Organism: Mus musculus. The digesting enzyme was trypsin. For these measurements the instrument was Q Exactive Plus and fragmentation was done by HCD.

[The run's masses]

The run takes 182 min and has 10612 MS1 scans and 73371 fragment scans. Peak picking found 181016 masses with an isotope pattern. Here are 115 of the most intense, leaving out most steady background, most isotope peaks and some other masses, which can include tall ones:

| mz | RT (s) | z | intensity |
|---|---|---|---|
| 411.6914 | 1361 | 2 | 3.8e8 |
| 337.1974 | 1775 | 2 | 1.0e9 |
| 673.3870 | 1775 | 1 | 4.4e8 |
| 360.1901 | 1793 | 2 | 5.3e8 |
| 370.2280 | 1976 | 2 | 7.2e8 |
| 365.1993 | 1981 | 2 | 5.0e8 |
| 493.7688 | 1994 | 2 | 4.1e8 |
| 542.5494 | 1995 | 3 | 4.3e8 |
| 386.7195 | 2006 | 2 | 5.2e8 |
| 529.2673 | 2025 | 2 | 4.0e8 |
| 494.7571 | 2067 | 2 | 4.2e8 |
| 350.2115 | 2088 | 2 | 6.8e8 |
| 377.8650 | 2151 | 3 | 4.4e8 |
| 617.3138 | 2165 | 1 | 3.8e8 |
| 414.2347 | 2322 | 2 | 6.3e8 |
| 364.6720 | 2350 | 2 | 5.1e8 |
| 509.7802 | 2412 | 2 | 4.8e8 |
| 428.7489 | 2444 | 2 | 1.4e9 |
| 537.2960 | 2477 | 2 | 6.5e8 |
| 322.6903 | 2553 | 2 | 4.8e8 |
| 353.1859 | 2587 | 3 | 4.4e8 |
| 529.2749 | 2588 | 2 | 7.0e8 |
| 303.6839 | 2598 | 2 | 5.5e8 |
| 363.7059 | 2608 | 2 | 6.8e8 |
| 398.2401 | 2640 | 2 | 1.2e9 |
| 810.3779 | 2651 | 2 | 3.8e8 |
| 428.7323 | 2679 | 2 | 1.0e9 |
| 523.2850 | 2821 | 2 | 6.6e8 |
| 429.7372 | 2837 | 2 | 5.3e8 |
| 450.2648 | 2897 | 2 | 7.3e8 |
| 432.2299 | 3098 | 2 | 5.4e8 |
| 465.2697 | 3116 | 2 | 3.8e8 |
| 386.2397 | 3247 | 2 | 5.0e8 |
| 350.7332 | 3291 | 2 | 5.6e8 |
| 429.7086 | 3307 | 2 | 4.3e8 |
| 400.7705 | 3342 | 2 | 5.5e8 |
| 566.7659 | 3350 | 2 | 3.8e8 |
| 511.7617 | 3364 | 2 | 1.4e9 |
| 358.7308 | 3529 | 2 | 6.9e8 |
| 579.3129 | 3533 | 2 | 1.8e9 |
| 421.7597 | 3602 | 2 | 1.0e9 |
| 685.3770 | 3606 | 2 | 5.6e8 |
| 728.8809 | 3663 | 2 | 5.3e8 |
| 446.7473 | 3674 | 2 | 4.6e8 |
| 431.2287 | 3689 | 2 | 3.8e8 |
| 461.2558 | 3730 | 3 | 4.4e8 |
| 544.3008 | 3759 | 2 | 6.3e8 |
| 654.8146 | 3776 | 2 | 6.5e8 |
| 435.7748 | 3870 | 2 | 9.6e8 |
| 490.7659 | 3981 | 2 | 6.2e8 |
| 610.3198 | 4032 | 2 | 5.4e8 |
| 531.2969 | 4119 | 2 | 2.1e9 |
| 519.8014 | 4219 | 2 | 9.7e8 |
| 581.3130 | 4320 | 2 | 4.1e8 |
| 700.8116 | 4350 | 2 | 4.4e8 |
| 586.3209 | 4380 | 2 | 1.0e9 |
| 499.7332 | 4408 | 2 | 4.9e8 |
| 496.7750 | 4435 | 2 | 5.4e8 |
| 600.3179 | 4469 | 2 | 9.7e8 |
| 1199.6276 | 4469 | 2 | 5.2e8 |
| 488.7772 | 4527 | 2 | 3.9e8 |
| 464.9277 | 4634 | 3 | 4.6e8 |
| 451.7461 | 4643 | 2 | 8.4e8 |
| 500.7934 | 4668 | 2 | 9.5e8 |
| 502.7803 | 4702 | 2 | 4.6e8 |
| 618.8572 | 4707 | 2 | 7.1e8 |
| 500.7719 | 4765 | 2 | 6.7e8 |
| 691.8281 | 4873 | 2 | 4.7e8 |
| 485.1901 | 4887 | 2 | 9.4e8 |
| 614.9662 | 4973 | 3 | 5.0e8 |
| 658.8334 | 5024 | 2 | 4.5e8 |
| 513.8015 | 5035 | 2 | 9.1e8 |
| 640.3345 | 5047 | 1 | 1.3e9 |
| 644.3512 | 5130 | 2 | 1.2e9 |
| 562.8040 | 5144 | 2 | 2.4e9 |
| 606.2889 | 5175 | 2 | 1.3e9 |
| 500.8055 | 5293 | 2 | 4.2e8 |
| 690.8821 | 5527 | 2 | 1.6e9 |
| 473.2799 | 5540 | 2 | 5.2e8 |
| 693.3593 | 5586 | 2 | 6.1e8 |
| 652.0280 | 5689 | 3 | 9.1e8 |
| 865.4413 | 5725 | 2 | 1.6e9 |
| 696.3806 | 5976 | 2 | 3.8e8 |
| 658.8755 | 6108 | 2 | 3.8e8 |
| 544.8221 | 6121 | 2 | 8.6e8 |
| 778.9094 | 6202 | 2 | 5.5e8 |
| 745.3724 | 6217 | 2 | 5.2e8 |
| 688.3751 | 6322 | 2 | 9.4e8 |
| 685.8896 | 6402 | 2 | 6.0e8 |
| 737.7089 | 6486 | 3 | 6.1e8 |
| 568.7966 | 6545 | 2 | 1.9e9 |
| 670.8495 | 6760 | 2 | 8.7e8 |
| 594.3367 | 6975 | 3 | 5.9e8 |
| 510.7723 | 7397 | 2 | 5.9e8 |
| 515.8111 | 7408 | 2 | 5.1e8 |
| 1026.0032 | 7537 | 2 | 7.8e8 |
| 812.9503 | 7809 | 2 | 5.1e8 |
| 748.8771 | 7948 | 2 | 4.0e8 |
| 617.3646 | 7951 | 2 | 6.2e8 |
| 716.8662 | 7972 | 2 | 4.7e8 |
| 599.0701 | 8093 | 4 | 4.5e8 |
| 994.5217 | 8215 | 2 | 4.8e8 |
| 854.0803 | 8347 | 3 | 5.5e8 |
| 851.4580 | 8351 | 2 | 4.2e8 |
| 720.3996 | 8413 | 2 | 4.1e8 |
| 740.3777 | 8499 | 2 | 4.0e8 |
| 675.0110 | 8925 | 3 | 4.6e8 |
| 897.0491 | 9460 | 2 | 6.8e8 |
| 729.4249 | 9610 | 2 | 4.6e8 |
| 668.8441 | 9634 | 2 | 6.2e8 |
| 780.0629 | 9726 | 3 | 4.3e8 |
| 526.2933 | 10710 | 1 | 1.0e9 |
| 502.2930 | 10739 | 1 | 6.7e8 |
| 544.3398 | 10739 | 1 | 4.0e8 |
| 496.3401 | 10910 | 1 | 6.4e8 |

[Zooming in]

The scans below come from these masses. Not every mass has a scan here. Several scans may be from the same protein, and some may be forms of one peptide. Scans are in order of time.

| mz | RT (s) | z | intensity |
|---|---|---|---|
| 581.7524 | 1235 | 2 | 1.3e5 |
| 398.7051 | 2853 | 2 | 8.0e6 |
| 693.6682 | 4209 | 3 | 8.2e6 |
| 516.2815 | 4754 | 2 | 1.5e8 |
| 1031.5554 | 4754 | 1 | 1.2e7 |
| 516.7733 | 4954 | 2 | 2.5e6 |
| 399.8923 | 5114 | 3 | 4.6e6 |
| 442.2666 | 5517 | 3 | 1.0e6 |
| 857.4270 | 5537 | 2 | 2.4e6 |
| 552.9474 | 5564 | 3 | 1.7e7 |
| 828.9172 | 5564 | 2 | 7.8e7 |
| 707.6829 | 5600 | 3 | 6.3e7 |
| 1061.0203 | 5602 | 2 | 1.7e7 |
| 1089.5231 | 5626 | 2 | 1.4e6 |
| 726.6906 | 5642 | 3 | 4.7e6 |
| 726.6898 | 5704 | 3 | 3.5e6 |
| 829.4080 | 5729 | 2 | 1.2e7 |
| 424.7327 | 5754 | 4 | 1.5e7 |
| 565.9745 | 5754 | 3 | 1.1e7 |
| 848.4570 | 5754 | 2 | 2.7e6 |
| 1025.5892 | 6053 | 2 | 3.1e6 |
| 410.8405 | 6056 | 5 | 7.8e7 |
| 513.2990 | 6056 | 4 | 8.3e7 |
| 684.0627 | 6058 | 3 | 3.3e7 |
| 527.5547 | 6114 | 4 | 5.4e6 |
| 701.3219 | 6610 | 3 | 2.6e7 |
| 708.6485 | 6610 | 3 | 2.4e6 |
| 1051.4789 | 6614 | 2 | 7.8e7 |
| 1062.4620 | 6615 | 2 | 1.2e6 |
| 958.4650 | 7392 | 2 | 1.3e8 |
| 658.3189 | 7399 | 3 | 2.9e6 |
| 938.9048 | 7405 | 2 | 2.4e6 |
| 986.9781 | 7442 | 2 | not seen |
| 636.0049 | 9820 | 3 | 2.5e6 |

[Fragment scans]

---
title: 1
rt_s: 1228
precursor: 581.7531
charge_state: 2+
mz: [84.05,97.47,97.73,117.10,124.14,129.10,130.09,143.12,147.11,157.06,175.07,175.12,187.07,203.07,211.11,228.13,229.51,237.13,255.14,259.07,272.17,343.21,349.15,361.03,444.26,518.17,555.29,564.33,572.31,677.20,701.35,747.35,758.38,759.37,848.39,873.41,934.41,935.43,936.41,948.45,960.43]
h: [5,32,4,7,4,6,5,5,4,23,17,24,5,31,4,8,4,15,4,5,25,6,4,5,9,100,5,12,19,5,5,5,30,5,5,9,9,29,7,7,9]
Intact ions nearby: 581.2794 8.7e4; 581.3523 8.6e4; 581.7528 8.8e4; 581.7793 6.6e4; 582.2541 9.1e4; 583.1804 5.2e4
Shortlist:
#1 SDSDGEQTAPR: 99%
Protein: Autophagy-related protein 2 homolog B (Atg2b, Q80XK6)
Ion assignments: [(203.07, "b2"), (758.38, "y7"), (272.17, "y2"), (175.12, "y1"), (572.31, "y5"), (175.07, "a2"), (444.26, "y4"), (960.43, "y9"), (873.41, "y8"), (343.21, "y3"), (555.29, "y5-NH3"), (701.35, "y6"), (84.05, "Imm-E-H2O"), (255.14, "y2-NH3")]

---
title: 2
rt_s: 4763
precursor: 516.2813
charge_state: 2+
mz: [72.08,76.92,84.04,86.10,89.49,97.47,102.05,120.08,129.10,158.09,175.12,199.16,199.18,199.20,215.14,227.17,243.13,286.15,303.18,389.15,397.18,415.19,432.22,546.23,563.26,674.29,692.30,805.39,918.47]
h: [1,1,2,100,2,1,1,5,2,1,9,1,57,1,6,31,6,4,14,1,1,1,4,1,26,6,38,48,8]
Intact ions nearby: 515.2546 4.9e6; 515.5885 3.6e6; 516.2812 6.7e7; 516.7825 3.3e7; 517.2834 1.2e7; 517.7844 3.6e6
Shortlist:
#1 LLIEMEQR: 99%
Protein: Creatine kinase B-type (Ckb, Q04447)
Ion assignments: [(86.10, "Imm-L/I"), (199.18, "a2"), (805.39, "y6"), (692.30, "y5"), (227.17, "b2"), (563.26, "y4"), (303.18, "y2"), (175.12, "y1"), (918.47, "y7"), (243.13, "int. IE"), (674.29, "y5-H2O"), (215.14, "int. IE-CO"), (432.22, "y3"), (286.15, "y2-NH3"), (84.04, "Imm-E-H2O"), (546.23, "y4-NH3"), (415.19, "y3-NH3"), (158.09, "y1-NH3"), (102.05, "Imm-E"), (389.15, "int. MEQ")]

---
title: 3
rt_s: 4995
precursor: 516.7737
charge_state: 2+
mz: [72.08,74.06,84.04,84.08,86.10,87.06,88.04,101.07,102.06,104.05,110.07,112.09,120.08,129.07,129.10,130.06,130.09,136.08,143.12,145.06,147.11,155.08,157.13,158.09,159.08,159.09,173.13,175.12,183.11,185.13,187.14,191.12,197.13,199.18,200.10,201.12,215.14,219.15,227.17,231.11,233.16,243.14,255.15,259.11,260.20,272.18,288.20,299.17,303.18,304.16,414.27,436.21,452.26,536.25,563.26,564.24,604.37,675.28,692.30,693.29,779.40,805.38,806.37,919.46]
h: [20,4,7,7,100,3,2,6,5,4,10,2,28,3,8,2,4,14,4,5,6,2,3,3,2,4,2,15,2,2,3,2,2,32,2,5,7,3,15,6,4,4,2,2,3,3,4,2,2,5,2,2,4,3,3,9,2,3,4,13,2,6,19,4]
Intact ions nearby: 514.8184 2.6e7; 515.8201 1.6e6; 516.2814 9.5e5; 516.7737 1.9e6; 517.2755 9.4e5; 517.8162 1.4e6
Relative to scan 2, the neutral mass is about 0.98 Da heavier. Shared peaks include that scan's b2 and y1. Shifted by that mass: that scan's y2 to 304.16, y4 to 564.24, y5 to 693.29, y6 to 806.37, y7 to 919.46.
Shortlist:
#1 LLIEMEQ[+0.9840]R: 95%
Protein: Creatine kinase B-type (Ckb, Q04447)
Ion assignments: [(86.10, "Imm-L/I"), (199.18, "a2"), (806.37, "y6"), (227.17, "b2"), (175.12, "y1"), (693.29, "y5"), (564.24, "y4"), (84.04, "Imm-E-H2O"), (215.14, "int. IE-CO"), (102.06, "Imm-E"), (304.16, "y2"), (104.05, "Imm-M"), (243.14, "int. IE"), (919.46, "y7"), (158.09, "y1-NH3"), (675.28, "y5-H2O"), (112.09, "Imm-R-NH3")]

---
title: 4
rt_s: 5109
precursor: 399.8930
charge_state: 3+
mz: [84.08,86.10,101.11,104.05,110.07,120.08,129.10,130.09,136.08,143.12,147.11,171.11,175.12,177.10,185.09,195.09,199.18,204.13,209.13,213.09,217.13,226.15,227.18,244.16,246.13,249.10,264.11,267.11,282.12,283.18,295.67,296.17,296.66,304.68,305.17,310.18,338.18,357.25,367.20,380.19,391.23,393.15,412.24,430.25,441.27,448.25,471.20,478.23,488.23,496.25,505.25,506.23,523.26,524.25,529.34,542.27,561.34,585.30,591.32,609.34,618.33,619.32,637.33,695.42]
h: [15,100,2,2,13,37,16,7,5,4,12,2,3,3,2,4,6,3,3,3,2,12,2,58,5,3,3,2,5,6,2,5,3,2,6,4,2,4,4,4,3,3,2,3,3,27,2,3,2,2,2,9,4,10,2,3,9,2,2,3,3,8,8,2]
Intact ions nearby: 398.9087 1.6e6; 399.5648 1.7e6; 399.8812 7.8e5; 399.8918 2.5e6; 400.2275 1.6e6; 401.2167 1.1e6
Shortlist:
#1 LQ[+0.9840]HGSILGFPK: 95%
Protein: Glutamate dehydrogenase 1, mitochondrial (Glud1, P26443)
Ion assignments: [(86.10, "Imm-L/I"), (244.16, "y2"), (120.08, "Imm-F"), (448.25, "y4"), (129.10, "y1-H2O"), (84.08, "Imm-K-NH3"), (110.07, "Imm-H"), (147.11, "y1"), (226.15, "y2-H2O"), (524.25, "b5"), (506.23, "b5-H2O"), (561.34, "y5"), (619.32, "b6-H2O"), (637.33, "b6"), (130.09, "y1-NH3"), (199.18, "int. IL-CO"), (282.12, "int. HGS"), (143.12, "int. LG-CO"), (195.09, "int. HG"), (380.19, "b3"), (264.11, "int. HGS-H2O"), (391.23, "y3"), (430.25, "y4-H2O"), (101.11, "Imm-K"), (171.11, "int. LG"), (267.11, "int. Q[+0.9840]H"), (496.25, "a5"), (227.18, "int. IL")]

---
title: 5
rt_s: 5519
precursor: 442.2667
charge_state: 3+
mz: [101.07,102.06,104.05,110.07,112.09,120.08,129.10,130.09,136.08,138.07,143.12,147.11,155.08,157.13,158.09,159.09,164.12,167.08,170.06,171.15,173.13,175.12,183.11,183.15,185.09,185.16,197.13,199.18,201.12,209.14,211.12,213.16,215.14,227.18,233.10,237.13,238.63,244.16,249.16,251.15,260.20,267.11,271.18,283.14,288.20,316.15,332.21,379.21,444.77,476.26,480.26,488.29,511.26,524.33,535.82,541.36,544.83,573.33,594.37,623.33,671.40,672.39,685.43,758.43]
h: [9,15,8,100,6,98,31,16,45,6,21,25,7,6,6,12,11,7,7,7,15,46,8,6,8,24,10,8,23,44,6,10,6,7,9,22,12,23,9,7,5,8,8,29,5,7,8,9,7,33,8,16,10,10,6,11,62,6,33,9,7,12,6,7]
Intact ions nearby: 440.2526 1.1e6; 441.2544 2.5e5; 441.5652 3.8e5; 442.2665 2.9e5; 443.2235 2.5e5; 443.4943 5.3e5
Shortlist:
#1 HVLSLSFPIRR: 99%
Protein: Glutamate dehydrogenase 1, mitochondrial (Glud1, P26443)
Ion assignments: [(110.07, "Imm-H"), (120.08, "Imm-F"), (544.83, "y9^2"), (175.12, "y1"), (209.14, "a2"), (594.37, "y10^2"), (185.16, "int. VL-CO"), (201.12, "int. LS"), (237.13, "b2"), (488.29, "y8^2"), (173.13, "int. LS-CO"), (541.36, "y4"), (213.16, "int. VL"), (524.33, "y4-NH3"), (271.18, "y4^2"), (183.11, "int. LS-H2O"), (332.21, "b3-H2O"), (758.43, "y6-NH3"), (671.40, "y5-NH3"), (444.77, "y7^2"), (158.09, "y1-NH3"), (112.09, "Imm-R-NH3"), (535.82, "y9-H2O^2")]

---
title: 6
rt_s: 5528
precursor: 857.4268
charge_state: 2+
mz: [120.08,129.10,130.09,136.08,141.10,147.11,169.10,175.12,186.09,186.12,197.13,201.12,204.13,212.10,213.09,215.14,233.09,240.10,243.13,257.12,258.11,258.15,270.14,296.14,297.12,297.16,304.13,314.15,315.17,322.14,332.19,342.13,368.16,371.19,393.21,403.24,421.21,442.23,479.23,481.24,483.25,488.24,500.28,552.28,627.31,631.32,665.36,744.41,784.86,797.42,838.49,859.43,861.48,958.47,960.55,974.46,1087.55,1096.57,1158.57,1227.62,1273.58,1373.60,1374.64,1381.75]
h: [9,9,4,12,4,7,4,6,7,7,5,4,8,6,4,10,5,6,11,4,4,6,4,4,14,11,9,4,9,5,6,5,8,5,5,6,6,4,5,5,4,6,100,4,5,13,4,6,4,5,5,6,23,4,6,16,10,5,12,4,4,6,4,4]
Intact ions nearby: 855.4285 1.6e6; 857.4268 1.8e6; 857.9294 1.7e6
Shortlist: unknown

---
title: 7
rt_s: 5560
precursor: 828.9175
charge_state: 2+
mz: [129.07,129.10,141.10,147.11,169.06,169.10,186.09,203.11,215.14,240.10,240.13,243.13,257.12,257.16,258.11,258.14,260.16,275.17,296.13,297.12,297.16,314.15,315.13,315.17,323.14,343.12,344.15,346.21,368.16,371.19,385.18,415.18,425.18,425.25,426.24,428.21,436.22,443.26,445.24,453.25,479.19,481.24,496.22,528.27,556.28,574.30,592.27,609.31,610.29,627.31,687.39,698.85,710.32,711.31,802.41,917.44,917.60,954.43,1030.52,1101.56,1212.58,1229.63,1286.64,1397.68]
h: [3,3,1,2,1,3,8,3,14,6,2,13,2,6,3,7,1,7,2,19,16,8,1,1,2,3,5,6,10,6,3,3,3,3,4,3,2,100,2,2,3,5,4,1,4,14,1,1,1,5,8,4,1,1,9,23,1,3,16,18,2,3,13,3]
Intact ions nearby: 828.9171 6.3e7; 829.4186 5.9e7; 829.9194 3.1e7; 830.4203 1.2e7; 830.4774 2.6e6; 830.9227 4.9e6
Shortlist:
#1 LEQGQAIDDLMPAQK: 99%
Protein: Creatine kinase B-type (Ckb, Q04447)
Ion assignments: [(443.26, "y4"), (917.44, "y8"), (297.12, "int. EQG-H2O"), (1101.56, "y10"), (1030.52, "y9"), (297.16, "int. PAQ"), (574.30, "y5"), (215.14, "a2"), (243.13, "b2"), (1286.64, "y12"), (802.41, "y7"), (314.15, "int. QGQ"), (186.09, "int. QG"), (687.39, "y6"), (275.17, "y2"), (258.14, "y2-NH3"), (240.10, "int. EQ-H2O"), (257.16, "y2-H2O"), (346.21, "y3"), (371.19, "b3"), (344.15, "int. IDD"), (627.31, "b6"), (698.85, "y13-H2O^2"), (426.24, "y4-NH3"), (258.11, "int. EQ"), (129.10, "y1-H2O"), (1397.68, "y13-NH3"), (425.25, "y4-H2O"), (169.10, "int. PA"), (385.18, "int. QGQA"), (415.18, "int. AIDD"), (257.12, "int. GQA"), (147.11, "y1"), (1212.58, "y11-NH3"), (141.10, "int. PA-CO"), (610.29, "b6-NH3"), (315.13, "int. EQG")]

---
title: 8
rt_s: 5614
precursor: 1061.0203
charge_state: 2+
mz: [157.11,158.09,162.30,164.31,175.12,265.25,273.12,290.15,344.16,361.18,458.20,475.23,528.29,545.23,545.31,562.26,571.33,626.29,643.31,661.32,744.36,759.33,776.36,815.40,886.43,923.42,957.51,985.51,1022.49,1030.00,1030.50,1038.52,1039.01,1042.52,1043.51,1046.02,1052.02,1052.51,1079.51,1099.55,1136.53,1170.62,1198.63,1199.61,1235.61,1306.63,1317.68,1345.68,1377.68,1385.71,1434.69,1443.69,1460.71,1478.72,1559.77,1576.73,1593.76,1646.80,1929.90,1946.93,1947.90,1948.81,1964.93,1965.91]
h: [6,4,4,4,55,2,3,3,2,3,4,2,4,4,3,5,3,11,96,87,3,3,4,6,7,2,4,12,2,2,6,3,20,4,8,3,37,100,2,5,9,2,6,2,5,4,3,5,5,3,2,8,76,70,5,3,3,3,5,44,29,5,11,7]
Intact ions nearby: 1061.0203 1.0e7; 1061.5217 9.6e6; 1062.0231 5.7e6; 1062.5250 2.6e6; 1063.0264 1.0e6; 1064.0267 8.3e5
Shortlist:
#1 RGTGGVDTAAVGGVFDVSNADR: 99%
Protein: Creatine kinase B-type (Ckb, Q04447)
Ion assignments: [(1052.51, "precursor-NH3^2"), (643.31, "b7"), (661.32, "y6"), (1460.71, "b16"), (1478.72, "y15"), (175.12, "y1"), (1946.93, "b21"), (1052.02, "precursor-H2O^2"), (1947.90, "y21-NH3"), (985.51, "b11"), (1964.93, "y21"), (626.29, "b7-NH3"), (1136.53, "y11"), (1443.69, "b16-NH3"), (886.43, "b10"), (1198.63, "b14"), (815.40, "b9"), (157.11, "y1-H2O"), (562.26, "y5"), (1559.77, "b17"), (1099.55, "b13"), (1377.68, "y14"), (1345.68, "b15"), (1929.90, "b21-NH3"), (1235.61, "y12"), (957.51, "a11"), (1042.52, "b12"), (528.29, "b6"), (545.23, "y5-NH3"), (776.36, "y7"), (158.09, "y1-NH3"), (1306.63, "y13"), (458.20, "y4-NH3"), (744.36, "b8"), (361.18, "y3"), (273.12, "y2-NH3"), (1593.76, "y16"), (1576.73, "y16-NH3"), (759.33, "y7-NH3"), (1646.80, "b18"), (290.15, "y2"), (475.23, "y4"), (1079.51, "y10"), (1170.62, "a14"), (344.16, "y3-NH3"), (923.42, "y8"), (1022.49, "y9")]

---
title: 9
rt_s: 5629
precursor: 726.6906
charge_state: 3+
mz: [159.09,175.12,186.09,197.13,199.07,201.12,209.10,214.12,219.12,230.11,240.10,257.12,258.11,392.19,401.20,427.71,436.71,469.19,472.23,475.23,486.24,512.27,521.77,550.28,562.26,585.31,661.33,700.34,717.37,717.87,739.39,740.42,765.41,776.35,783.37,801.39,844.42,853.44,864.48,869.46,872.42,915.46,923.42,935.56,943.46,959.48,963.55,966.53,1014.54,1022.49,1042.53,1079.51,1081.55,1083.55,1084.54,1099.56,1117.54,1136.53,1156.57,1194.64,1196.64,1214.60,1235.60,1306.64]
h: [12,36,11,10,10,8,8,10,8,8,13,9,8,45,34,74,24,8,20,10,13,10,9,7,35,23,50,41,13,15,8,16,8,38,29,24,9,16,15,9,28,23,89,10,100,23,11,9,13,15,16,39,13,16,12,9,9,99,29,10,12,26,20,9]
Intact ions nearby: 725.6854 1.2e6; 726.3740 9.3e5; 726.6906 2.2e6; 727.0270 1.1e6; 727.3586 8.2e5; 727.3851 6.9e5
Against scan 8, the neutral mass is about 57.02 Da heavier. Shared peaks include scan 8's y6, y7, y8, y9, y10, y11, y12 and y13. Shifted by that mass: that scan's b6 to 585.31, b7 to 700.34, b8 to 801.39, b9 to 872.42, b10 to 943.46.
Shortlist:
#1 [+57.0215]-RGTGGVDTAAVGGVFDVSNADR: 65%
Protein: Creatine kinase B-type (Ckb, Q04447), if the peptide is right
Ion assignments: [(943.46, "b10"), (1136.53, "y11"), (923.42, "y8"), (427.71, "b9-H2O^2"), (661.33, "y6"), (392.19, "b8-H2O^2"), (700.34, "b7"), (1079.51, "y10"), (776.35, "y7"), (175.12, "y1"), (562.26, "y5"), (401.20, "b8^2"), (783.37, "b8-H2O"), (1156.57, "b13"), (872.42, "b9"), (436.71, "b9^2"), (801.39, "b8"), (585.31, "b6"), (915.46, "a10"), (472.23, "b10^2"), (1235.60, "y12"), (1042.53, "b11"), (1022.49, "y9"), (486.24, "b5"), (1014.54, "a11"), (1081.55, "b12-H2O"), (186.09, "int. NA"), (475.23, "y4"), (214.12, "int. GGV"), (844.42, "a9"), (1306.64, "y13"), (1099.56, "b12"), (521.77, "b11^2"), (550.28, "b12^2")]

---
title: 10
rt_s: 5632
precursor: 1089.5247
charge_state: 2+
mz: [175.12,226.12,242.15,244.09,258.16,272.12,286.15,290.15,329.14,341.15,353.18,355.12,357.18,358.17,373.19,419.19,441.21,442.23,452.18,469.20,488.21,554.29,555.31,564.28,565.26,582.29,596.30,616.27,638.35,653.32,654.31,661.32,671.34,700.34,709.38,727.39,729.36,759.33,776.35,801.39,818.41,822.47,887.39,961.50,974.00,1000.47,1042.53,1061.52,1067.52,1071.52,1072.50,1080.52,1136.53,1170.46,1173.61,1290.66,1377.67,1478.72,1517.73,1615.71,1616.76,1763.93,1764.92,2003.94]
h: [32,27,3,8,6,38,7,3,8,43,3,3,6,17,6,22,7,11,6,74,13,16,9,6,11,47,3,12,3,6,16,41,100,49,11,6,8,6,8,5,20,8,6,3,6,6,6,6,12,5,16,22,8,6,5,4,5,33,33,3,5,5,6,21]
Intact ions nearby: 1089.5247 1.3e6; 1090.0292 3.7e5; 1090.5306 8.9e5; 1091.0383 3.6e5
Shortlist:
#1 [+57.0215]-RGTGGVDTAAVGGVFDVSNADR: 35%
Protein: Creatine kinase B-type (Ckb, Q04447), if the peptide is right
Ion assignments: [(700.34, "b7"), (661.32, "y6"), (272.12, "int. GVD"), (1478.72, "y15"), (1517.73, "b16"), (175.12, "y1"), (1080.52, "precursor-H2O^2"), (419.19, "int. GVFD"), (2003.94, "b21"), (329.14, "int. GGVD"), (776.35, "y7"), (1136.53, "y11"), (1042.53, "b11"), (759.33, "y7-NH3"), (801.39, "b8"), (1377.67, "y14"), (290.15, "y2"), (242.15, "int. AAV")]

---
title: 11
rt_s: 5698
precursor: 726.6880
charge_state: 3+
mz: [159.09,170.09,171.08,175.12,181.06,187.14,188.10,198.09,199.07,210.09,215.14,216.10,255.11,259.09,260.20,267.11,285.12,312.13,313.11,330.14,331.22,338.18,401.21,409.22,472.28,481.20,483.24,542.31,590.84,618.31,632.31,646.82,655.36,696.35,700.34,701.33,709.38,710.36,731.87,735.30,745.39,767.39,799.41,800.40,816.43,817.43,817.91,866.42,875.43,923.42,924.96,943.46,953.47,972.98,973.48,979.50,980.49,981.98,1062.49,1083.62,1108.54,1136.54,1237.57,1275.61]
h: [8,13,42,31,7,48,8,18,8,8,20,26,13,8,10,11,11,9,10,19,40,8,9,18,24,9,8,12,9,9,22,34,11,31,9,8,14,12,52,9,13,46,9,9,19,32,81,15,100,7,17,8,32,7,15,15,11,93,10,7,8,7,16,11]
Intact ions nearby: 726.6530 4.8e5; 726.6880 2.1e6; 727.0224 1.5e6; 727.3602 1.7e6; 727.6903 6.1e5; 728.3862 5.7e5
Shortlist: unidentified

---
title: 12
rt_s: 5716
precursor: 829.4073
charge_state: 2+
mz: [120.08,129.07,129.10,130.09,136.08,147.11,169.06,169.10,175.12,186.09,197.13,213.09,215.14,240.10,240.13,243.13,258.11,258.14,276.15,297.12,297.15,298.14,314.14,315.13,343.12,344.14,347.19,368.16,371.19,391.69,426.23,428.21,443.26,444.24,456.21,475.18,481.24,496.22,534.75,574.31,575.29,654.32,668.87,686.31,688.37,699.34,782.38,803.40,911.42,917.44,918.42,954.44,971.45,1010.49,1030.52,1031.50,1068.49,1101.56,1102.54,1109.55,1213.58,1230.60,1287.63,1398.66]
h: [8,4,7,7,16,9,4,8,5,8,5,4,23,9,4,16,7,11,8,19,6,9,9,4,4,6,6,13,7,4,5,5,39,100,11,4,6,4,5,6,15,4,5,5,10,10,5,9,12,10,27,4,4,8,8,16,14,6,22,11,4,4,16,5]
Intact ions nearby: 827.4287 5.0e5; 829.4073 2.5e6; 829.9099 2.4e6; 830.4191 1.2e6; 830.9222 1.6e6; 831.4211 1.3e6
Compared with scan 7, this peptide measures about 0.98 Da heavier. Recurring here: scan 7's b2, b3 and y1. Shifted by that mass: scan 7's y2 to 276.15, y3 to 347.19, y4 to 444.24, y5 to 575.29, y6 to 688.37.
Shortlist:
#1 LEQGQAIDDLMPAQ[+0.9840]K: 99%
Protein: Creatine kinase B-type (Ckb, Q04447)
Ion assignments: [(444.24, "y4"), (918.42, "y8"), (215.14, "a2"), (1102.54, "y10"), (297.12, "int. EQG-H2O"), (1031.50, "y9"), (243.13, "b2"), (1287.63, "y12"), (575.29, "y5"), (258.14, "y2-H2O"), (699.34, "y13-H2O^2"), (688.37, "y6"), (803.40, "y7"), (240.10, "int. EQ-H2O"), (314.14, "int. QGQ"), (298.14, "int. PAQ[+0.9840]"), (147.11, "y1"), (186.09, "int. QG"), (169.10, "int. PA"), (276.15, "y2"), (130.09, "y1-NH3"), (129.10, "y1-H2O"), (371.19, "b3"), (258.11, "int. EQ"), (344.14, "int. IDD"), (347.19, "y3"), (426.23, "y4-H2O"), (1398.66, "y13-NH3"), (428.21, "b4"), (1230.60, "y11"), (315.13, "int. EQG"), (1213.58, "y11-NH3"), (475.18, "int. DDLM")]

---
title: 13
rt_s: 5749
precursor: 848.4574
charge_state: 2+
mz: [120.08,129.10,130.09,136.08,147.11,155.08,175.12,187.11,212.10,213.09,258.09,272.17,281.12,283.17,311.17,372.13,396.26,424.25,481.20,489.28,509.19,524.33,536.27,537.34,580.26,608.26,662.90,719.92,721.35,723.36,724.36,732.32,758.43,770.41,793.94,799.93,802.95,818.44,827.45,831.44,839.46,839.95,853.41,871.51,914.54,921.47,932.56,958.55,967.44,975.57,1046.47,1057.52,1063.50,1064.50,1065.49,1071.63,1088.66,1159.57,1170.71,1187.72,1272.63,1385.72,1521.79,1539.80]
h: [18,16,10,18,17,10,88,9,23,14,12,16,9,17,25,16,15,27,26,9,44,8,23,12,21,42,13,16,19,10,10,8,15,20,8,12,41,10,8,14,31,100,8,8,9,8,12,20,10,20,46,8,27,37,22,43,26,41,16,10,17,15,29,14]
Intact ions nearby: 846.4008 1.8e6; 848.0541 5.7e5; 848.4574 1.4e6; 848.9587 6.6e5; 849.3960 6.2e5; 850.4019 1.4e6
Shortlist:
#1 PC[+57.0215]NHVLSLSFPIRR: 99%
Protein: Glutamate dehydrogenase 1, mitochondrial (Glud1, P26443)
Ion assignments: [(839.95, "precursor-NH3^2"), (175.12, "y1"), (509.19, "b4"), (1071.63, "y9-NH3"), (608.26, "b5"), (839.46, "precursor-H2O^2"), (1521.79, "b13"), (481.20, "a4"), (1088.66, "y9"), (580.26, "a5"), (958.55, "y8-NH3"), (975.57, "y8"), (721.35, "b6"), (120.08, "Imm-F"), (1170.71, "y10-NH3"), (372.13, "b3"), (719.92, "y12^2"), (758.43, "y6-NH3"), (662.90, "y11^2"), (799.93, "y13^2"), (258.09, "b2"), (1187.72, "y10"), (871.51, "y7-NH3"), (524.33, "y4-NH3"), (921.47, "b8")]

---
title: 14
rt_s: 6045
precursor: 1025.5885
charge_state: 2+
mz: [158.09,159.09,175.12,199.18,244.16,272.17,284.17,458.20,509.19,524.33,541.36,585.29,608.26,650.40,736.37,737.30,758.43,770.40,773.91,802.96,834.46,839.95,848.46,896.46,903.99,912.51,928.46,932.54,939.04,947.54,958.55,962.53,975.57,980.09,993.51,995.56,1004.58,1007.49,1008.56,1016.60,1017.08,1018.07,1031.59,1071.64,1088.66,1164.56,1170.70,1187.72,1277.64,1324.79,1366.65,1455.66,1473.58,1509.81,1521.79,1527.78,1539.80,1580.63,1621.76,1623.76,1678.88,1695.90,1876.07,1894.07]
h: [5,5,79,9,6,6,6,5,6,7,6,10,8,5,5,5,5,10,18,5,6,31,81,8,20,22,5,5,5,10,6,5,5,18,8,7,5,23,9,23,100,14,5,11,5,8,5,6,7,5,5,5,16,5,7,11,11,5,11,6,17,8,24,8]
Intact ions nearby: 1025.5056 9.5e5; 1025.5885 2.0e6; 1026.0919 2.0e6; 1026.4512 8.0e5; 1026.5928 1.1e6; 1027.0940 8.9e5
Compared with scan 13, this peptide measures about 354.26 Da heavier. The peaks in common include that scan's y1, y8, y9 and y10. Shifted by that mass: that scan's b5 to 962.53 (b8 here), b13 to 1876.07 (b16 here).
Shortlist:
#1 IIKPC[+57.0215]NHVLSLSFPIRR: 99%
Protein: Glutamate dehydrogenase 1, mitochondrial (Glud1, P26443)
Ion assignments: [(1017.08, "precursor-NH3^2"), (848.46, "y14^2"), (175.12, "y1"), (839.95, "y14-NH3^2"), (1876.07, "b16"), (912.51, "y15^2"), (903.99, "y15-NH3^2"), (1678.88, "y14-NH3"), (1071.64, "y9-NH3"), (199.18, "a2"), (608.26, "int. PC[+57.0215]NHV"), (1695.90, "y14"), (524.33, "y4-NH3"), (1187.72, "y10"), (509.19, "int. PC[+57.0215]NH"), (541.36, "y4"), (958.55, "y8-NH3"), (1170.70, "y10-NH3"), (1324.79, "y11"), (758.43, "y6-NH3"), (1509.81, "b13"), (1088.66, "y9"), (962.53, "b8"), (158.09, "y1-NH3"), (975.57, "y8")]

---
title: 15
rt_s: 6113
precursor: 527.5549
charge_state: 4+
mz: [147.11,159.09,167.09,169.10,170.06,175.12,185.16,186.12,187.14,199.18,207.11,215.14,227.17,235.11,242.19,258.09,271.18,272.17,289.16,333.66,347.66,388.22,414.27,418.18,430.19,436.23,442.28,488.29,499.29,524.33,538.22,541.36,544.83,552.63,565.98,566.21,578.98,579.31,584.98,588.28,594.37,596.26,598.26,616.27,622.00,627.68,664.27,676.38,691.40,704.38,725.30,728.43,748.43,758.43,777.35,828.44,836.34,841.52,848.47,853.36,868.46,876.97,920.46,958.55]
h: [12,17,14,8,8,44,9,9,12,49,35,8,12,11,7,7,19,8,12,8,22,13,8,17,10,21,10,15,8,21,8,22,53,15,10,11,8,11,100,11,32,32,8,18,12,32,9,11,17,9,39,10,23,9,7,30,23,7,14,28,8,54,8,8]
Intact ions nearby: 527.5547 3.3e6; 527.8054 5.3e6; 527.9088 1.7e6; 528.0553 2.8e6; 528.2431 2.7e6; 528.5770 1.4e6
Compared with scan 14, the neutral mass is about 57.03 Da heavier. Recurring here: scan 14's y1 and y4. Moved by the same mass, divided by the ion's charge: that scan's y14^2 to 876.97.
Shortlist:
#1 IIKPC[+57.0215]NH[+57.0215]VLSLSFPIRR: 90%
Protein: Glutamate dehydrogenase 1, mitochondrial (Glud1, P26443)
Ion assignments: [(584.98, "y14^3"), (876.97, "y14^2"), (544.83, "y9^2"), (199.18, "a2"), (175.12, "y1"), (207.11, "int. SF-CO"), (627.68, "y15^3"), (594.37, "y10^2"), (828.44, "y13^2"), (748.43, "y12^2"), (541.36, "y4"), (524.33, "y4-NH3"), (271.18, "y4^2"), (691.40, "y11^2"), (552.63, "y13^3"), (488.29, "y8^2"), (227.17, "b2"), (566.21, "int. PC[+57.0215]NH[+57.0215]"), (235.11, "int. SF"), (758.43, "y6-NH3"), (499.29, "y12^3"), (868.46, "y14-NH3^2"), (958.55, "y8-NH3"), (258.09, "int. PC[+57.0215]"), (242.19, "int. IK")]

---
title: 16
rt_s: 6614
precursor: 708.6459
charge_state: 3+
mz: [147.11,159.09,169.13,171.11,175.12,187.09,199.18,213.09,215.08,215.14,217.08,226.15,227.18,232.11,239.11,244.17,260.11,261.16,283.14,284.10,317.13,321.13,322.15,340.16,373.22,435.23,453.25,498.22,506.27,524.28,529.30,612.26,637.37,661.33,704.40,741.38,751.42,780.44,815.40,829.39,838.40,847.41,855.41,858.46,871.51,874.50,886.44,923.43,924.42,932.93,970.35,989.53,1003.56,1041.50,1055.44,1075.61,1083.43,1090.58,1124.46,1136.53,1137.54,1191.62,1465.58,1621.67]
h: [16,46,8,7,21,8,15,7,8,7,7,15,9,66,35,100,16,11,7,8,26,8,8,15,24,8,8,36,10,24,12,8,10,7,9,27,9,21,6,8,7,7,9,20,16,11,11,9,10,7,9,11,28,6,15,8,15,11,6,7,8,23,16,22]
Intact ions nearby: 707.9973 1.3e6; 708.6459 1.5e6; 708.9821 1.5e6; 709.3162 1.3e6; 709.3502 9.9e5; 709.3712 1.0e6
Shortlist:
#1 C[+57.0215]VGVGESDGSIWNPDGIDPK, carrying a sodium ion in place of a proton (+21.982 Da) at an undetermined site: 40%
Protein: Glutamate dehydrogenase 1, mitochondrial (Glud1, P26443), if the peptide is right
Ion assignments: [(244.17, "y2"), (232.11, "a2"), (159.09, "Imm-W"), (498.22, "int. PDGID"), (741.38, "y7"), (317.13, "b3"), (260.11, "b2"), (147.11, "y1"), (1083.43, "b11"), (1055.44, "a11"), (226.15, "y2-H2O"), (529.30, "y5"), (855.41, "y8"), (970.35, "b10"), (1041.50, "y9")]

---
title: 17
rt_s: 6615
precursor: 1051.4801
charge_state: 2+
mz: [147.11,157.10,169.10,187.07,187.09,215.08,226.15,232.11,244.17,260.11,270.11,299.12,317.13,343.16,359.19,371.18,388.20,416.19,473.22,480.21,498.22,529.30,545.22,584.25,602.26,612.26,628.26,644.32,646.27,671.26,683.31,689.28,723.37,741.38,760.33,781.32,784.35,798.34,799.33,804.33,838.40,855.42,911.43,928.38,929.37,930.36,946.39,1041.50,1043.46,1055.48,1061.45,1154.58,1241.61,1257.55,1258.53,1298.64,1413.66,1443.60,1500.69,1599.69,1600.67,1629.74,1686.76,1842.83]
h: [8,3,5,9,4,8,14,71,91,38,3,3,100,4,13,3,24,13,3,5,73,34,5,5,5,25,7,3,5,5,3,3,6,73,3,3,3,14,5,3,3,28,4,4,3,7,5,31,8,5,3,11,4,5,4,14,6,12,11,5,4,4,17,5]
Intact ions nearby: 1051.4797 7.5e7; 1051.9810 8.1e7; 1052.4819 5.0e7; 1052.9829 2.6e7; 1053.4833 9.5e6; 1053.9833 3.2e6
Shortlist:
#1 C[+57.0215]VGVGESDGSIWNPDGIDPK: 99%
Protein: Glutamate dehydrogenase 1, mitochondrial (Glud1, P26443)
Ion assignments: [(317.13, "b3"), (244.17, "y2"), (498.22, "int. PDGID"), (741.38, "y7"), (232.11, "a2"), (260.11, "b2"), (529.30, "y5"), (1041.50, "y9"), (855.42, "y8"), (388.20, "a4"), (1686.76, "y16"), (226.15, "y2-H2O"), (1298.64, "y12"), (359.19, "y3"), (416.19, "b4"), (1500.69, "y14"), (1154.58, "y10"), (187.07, "int. GE"), (147.11, "y1"), (930.36, "b10-H2O"), (1413.66, "y13"), (723.37, "y7-H2O"), (602.26, "b6"), (584.25, "b6-H2O"), (1842.83, "y18"), (343.16, "int. GVGE"), (1241.61, "y11"), (1629.74, "y15"), (804.33, "b8"), (644.32, "y6"), (299.12, "b3-H2O"), (157.10, "int. VG"), (689.28, "b7"), (838.40, "y8-NH3"), (270.11, "int. PDG"), (1061.45, "b11"), (473.22, "b5")]

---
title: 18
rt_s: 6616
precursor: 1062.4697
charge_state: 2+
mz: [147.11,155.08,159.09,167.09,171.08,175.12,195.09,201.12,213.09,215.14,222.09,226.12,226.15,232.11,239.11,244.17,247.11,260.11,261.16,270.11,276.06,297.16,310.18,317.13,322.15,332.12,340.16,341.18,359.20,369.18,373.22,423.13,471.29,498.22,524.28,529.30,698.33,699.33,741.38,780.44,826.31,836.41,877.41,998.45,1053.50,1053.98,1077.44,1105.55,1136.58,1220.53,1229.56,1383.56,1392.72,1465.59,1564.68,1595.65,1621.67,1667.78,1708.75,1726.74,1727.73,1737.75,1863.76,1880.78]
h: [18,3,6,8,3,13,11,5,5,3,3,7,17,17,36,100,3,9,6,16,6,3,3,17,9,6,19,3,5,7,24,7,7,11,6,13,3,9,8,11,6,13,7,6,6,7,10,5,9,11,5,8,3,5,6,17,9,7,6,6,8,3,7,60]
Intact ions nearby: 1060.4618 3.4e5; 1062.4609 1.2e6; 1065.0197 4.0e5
Shortlist:
#1 C[+57.0215]VGVGESDGSIWNPDGIDPK and a sodium ion in place of a proton (+21.982 Da), position not fixed by the fragments: 40%
Protein: Glutamate dehydrogenase 1, mitochondrial (Glud1, P26443), if the peptide is right
Ion assignments: [(244.17, "y2"), (1880.78, "b18"), (147.11, "y1"), (317.13, "b3"), (1595.65, "b15"), (226.15, "y2-H2O"), (232.11, "a2"), (270.11, "int. PDG"), (529.30, "y5"), (498.22, "int. PDGID"), (1136.58, "y10-H2O"), (260.11, "b2"), (741.38, "y7"), (1383.56, "b13"), (1863.76, "b18-NH3"), (826.31, "b8"), (159.09, "Imm-W"), (1708.75, "y16"), (213.09, "int. PD"), (201.12, "int. SI"), (359.20, "y3"), (341.18, "y3-H2O")]

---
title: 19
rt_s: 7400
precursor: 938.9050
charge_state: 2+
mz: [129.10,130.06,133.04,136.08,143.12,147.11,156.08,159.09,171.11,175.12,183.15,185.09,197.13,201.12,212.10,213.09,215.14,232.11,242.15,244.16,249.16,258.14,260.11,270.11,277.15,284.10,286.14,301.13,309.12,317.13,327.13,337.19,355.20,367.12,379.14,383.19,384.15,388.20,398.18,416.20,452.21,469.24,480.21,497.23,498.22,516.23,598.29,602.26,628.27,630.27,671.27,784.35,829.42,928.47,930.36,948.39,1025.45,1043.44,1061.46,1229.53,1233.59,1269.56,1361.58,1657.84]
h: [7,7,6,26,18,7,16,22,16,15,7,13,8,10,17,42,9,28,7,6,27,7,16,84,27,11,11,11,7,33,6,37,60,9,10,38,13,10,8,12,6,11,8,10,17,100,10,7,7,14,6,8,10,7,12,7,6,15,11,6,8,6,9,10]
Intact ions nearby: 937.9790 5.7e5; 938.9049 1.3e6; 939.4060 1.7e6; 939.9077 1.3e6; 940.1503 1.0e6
Relative to scan 17, this peptide measures about 225.15 Da lighter. Recurring here: that scan's b2, b3, b4, b6 and b11. Shifted by that mass: scan 17's y7 to 516.23 (y5 here), y8 to 630.27 (y6 here).
Shortlist:
#1 C[+57.0215]VGVGESDGSIWNPDGID: 90%
Protein: Glutamate dehydrogenase 1, mitochondrial (Glud1, P26443)
Ion assignments: [(516.23, "y5"), (270.11, "int. PDG"), (383.19, "int. PDGI"), (317.13, "b3"), (232.11, "a2"), (159.09, "Imm-W"), (498.22, "y5-H2O"), (260.11, "b2"), (1043.44, "b11-H2O"), (630.27, "y6"), (384.15, "int. NPDG"), (930.36, "b10-H2O"), (416.20, "b4"), (286.14, "y3-H2O"), (1061.46, "b11"), (388.20, "a4"), (1361.58, "b13"), (398.18, "int. WNP"), (258.14, "int. GSI"), (602.26, "b6"), (1229.53, "b12-H2O"), (327.13, "int. NPD"), (133.04, "a1")]

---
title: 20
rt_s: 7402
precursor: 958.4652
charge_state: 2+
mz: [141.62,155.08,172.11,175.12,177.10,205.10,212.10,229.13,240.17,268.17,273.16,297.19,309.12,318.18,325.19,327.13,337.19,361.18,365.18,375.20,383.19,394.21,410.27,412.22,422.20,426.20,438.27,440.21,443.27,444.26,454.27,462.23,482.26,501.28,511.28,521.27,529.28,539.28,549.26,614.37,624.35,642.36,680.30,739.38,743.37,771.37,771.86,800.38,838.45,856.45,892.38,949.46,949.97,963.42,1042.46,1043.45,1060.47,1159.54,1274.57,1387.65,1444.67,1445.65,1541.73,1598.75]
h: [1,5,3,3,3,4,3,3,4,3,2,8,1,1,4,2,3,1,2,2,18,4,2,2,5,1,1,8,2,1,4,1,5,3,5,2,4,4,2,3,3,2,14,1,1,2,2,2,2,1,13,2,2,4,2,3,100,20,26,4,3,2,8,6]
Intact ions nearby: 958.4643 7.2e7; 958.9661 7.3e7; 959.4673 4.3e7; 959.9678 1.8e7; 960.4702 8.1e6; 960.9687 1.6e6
Shortlist:
#1 GFIGPGIDVPAPDMSTGER: 99%
Protein: Glutamate dehydrogenase 1, mitochondrial (Glud1, P26443)
Ion assignments: [(1060.47, "y10"), (1274.57, "y12"), (1159.54, "y11"), (383.19, "int. PGID"), (680.30, "y6"), (892.38, "y8"), (1541.73, "y15"), (1598.75, "y16"), (482.26, "int. PGIDV"), (155.08, "int. GP"), (963.42, "y9"), (205.10, "b2"), (325.19, "int. IGPG"), (1387.65, "y13"), (529.28, "b6"), (268.17, "int. IGP"), (1444.67, "y14"), (177.10, "a2"), (212.10, "int. GPG"), (624.35, "b7-H2O"), (175.12, "y1"), (614.37, "a7"), (1043.45, "y10-NH3"), (501.28, "a6"), (838.45, "b9-H2O"), (949.97, "precursor-H2O^2 13C"), (642.36, "b7"), (771.86, "y15^2 13C"), (549.26, "y5"), (1042.46, "y10-H2O"), (771.37, "y15^2"), (375.20, "b4"), (949.46, "precursor-H2O^2"), (856.45, "b9"), (318.18, "b3"), (462.23, "y4"), (361.18, "y3"), (739.38, "b8-H2O")]

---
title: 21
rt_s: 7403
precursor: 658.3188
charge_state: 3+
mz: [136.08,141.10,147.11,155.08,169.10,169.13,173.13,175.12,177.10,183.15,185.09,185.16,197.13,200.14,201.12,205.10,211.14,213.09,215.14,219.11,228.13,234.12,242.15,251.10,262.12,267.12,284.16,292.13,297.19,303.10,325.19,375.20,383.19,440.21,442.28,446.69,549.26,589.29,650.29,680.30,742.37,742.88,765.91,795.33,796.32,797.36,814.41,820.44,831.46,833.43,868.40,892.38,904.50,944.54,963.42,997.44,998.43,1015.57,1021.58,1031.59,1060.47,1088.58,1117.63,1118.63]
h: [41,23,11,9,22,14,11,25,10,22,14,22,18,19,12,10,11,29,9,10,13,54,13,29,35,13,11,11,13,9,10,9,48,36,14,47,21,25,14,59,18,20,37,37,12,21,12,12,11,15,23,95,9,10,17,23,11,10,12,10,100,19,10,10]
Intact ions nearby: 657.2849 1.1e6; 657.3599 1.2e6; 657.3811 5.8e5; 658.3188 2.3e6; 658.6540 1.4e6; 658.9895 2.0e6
Against scan 20, this peptide measures about 57.02 Da heavier. The peaks in common include scan 20's y1, y5, y6, y8, y9 and y10. Shifted by that mass: that scan's b2 to 262.12, b3 to 375.20.
Shortlist:
#1 [+57.0215]-GFIGPGIDVPAPDMSTGER: 70%
Protein: Glutamate dehydrogenase 1, mitochondrial (Glud1, P26443), if the peptide is right
Ion assignments: [(1060.47, "y10"), (892.38, "y8"), (680.30, "y6"), (234.12, "a2"), (383.19, "int. PGID"), (446.69, "y8^2"), (795.33, "y7"), (262.12, "b2"), (175.12, "y1"), (549.26, "y5"), (963.42, "y9"), (814.41, "b8"), (325.19, "int. IGPG"), (375.20, "b3")]

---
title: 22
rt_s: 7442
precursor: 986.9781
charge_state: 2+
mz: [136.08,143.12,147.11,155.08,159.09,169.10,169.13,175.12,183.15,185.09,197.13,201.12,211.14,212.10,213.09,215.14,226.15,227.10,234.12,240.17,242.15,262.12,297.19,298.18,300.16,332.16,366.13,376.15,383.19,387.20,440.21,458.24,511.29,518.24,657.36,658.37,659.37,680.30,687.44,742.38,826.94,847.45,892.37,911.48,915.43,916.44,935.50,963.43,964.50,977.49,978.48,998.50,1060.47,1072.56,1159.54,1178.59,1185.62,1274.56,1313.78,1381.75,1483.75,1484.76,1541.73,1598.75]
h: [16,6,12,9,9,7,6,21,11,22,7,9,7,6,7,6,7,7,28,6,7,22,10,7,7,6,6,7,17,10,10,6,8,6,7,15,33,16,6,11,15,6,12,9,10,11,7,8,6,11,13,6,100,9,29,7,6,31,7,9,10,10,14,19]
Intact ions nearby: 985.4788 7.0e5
Compared with scan 20, this peptide measures about 57.03 Da heavier. Recurring here: that scan's y6, y8, y9, y10, y11, y12, y15 and y16. Moved by the same mass: that scan's b2 to 262.12.
Shortlist:
#1 [+57.0215]-GFIGPGIDVPAPDMSTGER: 75%
Protein: Glutamate dehydrogenase 1, mitochondrial (Glud1, P26443), if the peptide is right
Ion assignments: [(1060.47, "y10"), (1274.56, "y12"), (1159.54, "y11"), (234.12, "a2"), (262.12, "b2"), (175.12, "y1"), (1598.75, "y16"), (383.19, "int. PGID"), (680.30, "y6"), (1541.73, "y15"), (892.37, "y8"), (963.43, "y9"), (212.10, "int. GPG")]

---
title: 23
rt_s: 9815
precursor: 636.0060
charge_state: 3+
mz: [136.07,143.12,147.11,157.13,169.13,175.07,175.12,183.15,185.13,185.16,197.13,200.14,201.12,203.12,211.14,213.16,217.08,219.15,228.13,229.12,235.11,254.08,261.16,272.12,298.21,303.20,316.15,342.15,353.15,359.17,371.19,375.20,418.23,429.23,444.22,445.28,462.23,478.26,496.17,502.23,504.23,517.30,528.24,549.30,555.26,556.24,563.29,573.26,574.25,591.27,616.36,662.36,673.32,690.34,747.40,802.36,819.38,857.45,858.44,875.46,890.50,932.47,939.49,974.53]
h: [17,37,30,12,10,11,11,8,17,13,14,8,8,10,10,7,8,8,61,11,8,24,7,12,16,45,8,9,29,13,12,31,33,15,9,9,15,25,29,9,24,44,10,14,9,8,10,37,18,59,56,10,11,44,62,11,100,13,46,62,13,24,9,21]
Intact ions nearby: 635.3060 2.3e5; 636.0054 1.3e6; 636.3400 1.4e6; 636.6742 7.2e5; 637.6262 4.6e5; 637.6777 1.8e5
Shortlist:
#1 [+57.0215]-LGFSEVELVQMVVDGVK: 75%
Protein: Creatine kinase B-type (Ckb, Q04447), if the peptide is right
Ion assignments: [(819.38, "b7"), (875.46, "y8"), (747.40, "y7"), (228.13, "b2"), (591.27, "b5"), (616.36, "y6"), (858.44, "y8-NH3"), (303.20, "y3"), (690.34, "b6"), (517.30, "y5"), (143.12, "a1"), (573.26, "b5-H2O"), (418.23, "y4"), (375.20, "b3"), (147.11, "y1"), (932.47, "b8"), (974.53, "y9"), (429.23, "y8-H2O^2"), (462.23, "b4"), (185.16, "int. LV-CO"), (857.45, "y8-H2O"), (359.17, "int. VQM"), (272.12, "int. VDG"), (371.19, "int. VVDG"), (229.12, "int. EV"), (444.22, "b4-H2O"), (200.14, "a2"), (316.15, "int. SEV"), (201.12, "int. EV-CO"), (235.11, "int. FS"), (217.08, "int. SE"), (213.16, "int. LV")]

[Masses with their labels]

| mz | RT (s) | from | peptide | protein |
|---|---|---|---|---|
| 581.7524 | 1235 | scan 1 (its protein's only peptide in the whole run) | SDSDGEQTAPR | Atg2b (rests on one peptide) |
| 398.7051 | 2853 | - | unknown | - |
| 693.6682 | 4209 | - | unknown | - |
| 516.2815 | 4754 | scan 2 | LLIEMEQR | Ckb |
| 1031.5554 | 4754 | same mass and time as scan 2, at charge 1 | LLIEMEQR | Ckb |
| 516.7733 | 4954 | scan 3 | LLIEMEQ[+0.9840]R | Ckb |
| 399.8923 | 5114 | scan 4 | LQ[+0.9840]HGSILGFPK | Glud1 |
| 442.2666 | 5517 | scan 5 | HVLSLSFPIRR | Glud1 |
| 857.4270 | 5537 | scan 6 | unknown | - |
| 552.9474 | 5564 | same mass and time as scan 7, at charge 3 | LEQGQAIDDLMPAQK | Ckb |
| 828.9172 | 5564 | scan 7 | LEQGQAIDDLMPAQK | Ckb |
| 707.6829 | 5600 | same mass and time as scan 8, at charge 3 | RGTGGVDTAAVGGVFDVSNADR | Ckb |
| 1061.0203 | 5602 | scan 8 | RGTGGVDTAAVGGVFDVSNADR | Ckb |
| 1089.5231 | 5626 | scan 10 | [+57.0215]-RGTGGVDTAAVGGVFDVSNADR (only a guess) | Ckb, if the peptide is right |
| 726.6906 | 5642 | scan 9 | [+57.0215]-RGTGGVDTAAVGGVFDVSNADR (uncertain) | Ckb, if the peptide is right |
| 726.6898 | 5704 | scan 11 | unknown | - |
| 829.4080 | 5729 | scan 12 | LEQGQAIDDLMPAQ[+0.9840]K | Ckb |
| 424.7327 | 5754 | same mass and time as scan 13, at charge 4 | PC[+57.0215]NHVLSLSFPIRR | Glud1 |
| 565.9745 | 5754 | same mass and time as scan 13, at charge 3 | PC[+57.0215]NHVLSLSFPIRR | Glud1 |
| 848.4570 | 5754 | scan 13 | PC[+57.0215]NHVLSLSFPIRR | Glud1 |
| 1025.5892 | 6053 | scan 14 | IIKPC[+57.0215]NHVLSLSFPIRR | Glud1 |
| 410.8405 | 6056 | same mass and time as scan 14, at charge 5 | IIKPC[+57.0215]NHVLSLSFPIRR | Glud1 |
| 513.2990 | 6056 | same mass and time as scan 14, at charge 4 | IIKPC[+57.0215]NHVLSLSFPIRR | Glud1 |
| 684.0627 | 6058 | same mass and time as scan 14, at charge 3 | IIKPC[+57.0215]NHVLSLSFPIRR | Glud1 |
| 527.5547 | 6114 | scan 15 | IIKPC[+57.0215]NH[+57.0215]VLSLSFPIRR | Glud1 |
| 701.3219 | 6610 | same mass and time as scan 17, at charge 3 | C[+57.0215]VGVGESDGSIWNPDGIDPK | Glud1 |
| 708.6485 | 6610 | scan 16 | C[+57.0215]VGVGESDGSIWNPDGIDPK plus a sodium ion in place of a proton (+21.982 Da), site not determined (only a guess) | Glud1, if the peptide is right |
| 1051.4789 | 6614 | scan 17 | C[+57.0215]VGVGESDGSIWNPDGIDPK | Glud1 |
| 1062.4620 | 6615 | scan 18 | C[+57.0215]VGVGESDGSIWNPDGIDPK, carrying a sodium ion in place of a proton (+21.982 Da) at an undetermined site (only a guess) | Glud1, if the peptide is right |
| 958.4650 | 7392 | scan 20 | GFIGPGIDVPAPDMSTGER | Glud1 |
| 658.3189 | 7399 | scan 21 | [+57.0215]-GFIGPGIDVPAPDMSTGER (uncertain) | Glud1, if the peptide is right |
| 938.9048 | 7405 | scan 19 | C[+57.0215]VGVGESDGSIWNPDGID | Glud1 |
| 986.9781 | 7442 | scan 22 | [+57.0215]-GFIGPGIDVPAPDMSTGER (uncertain) | Glud1, if the peptide is right |
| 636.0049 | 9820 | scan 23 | [+57.0215]-LGFSEVELVQMVVDGVK (uncertain) | Ckb, if the peptide is right |

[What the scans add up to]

- Scans 2, 3, 7, 8 and 12: 3 peptides of Creatine kinase B-type (Ckb, Q04447). These scans cover residues 320-341 and 359-381 of its 381 residues. Scans 9, 10 and 23 may belong here too.
- Scans 4, 5, 13, 14, 15, 17, 19 and 20: 7 peptides of Glutamate dehydrogenase 1, mitochondrial (Glud1, P26443). These scans cover residues 108-124, 213-231, 327-346 and 353-363 of its 558 residues. Scans 16, 18, 21 and 22 may belong here too.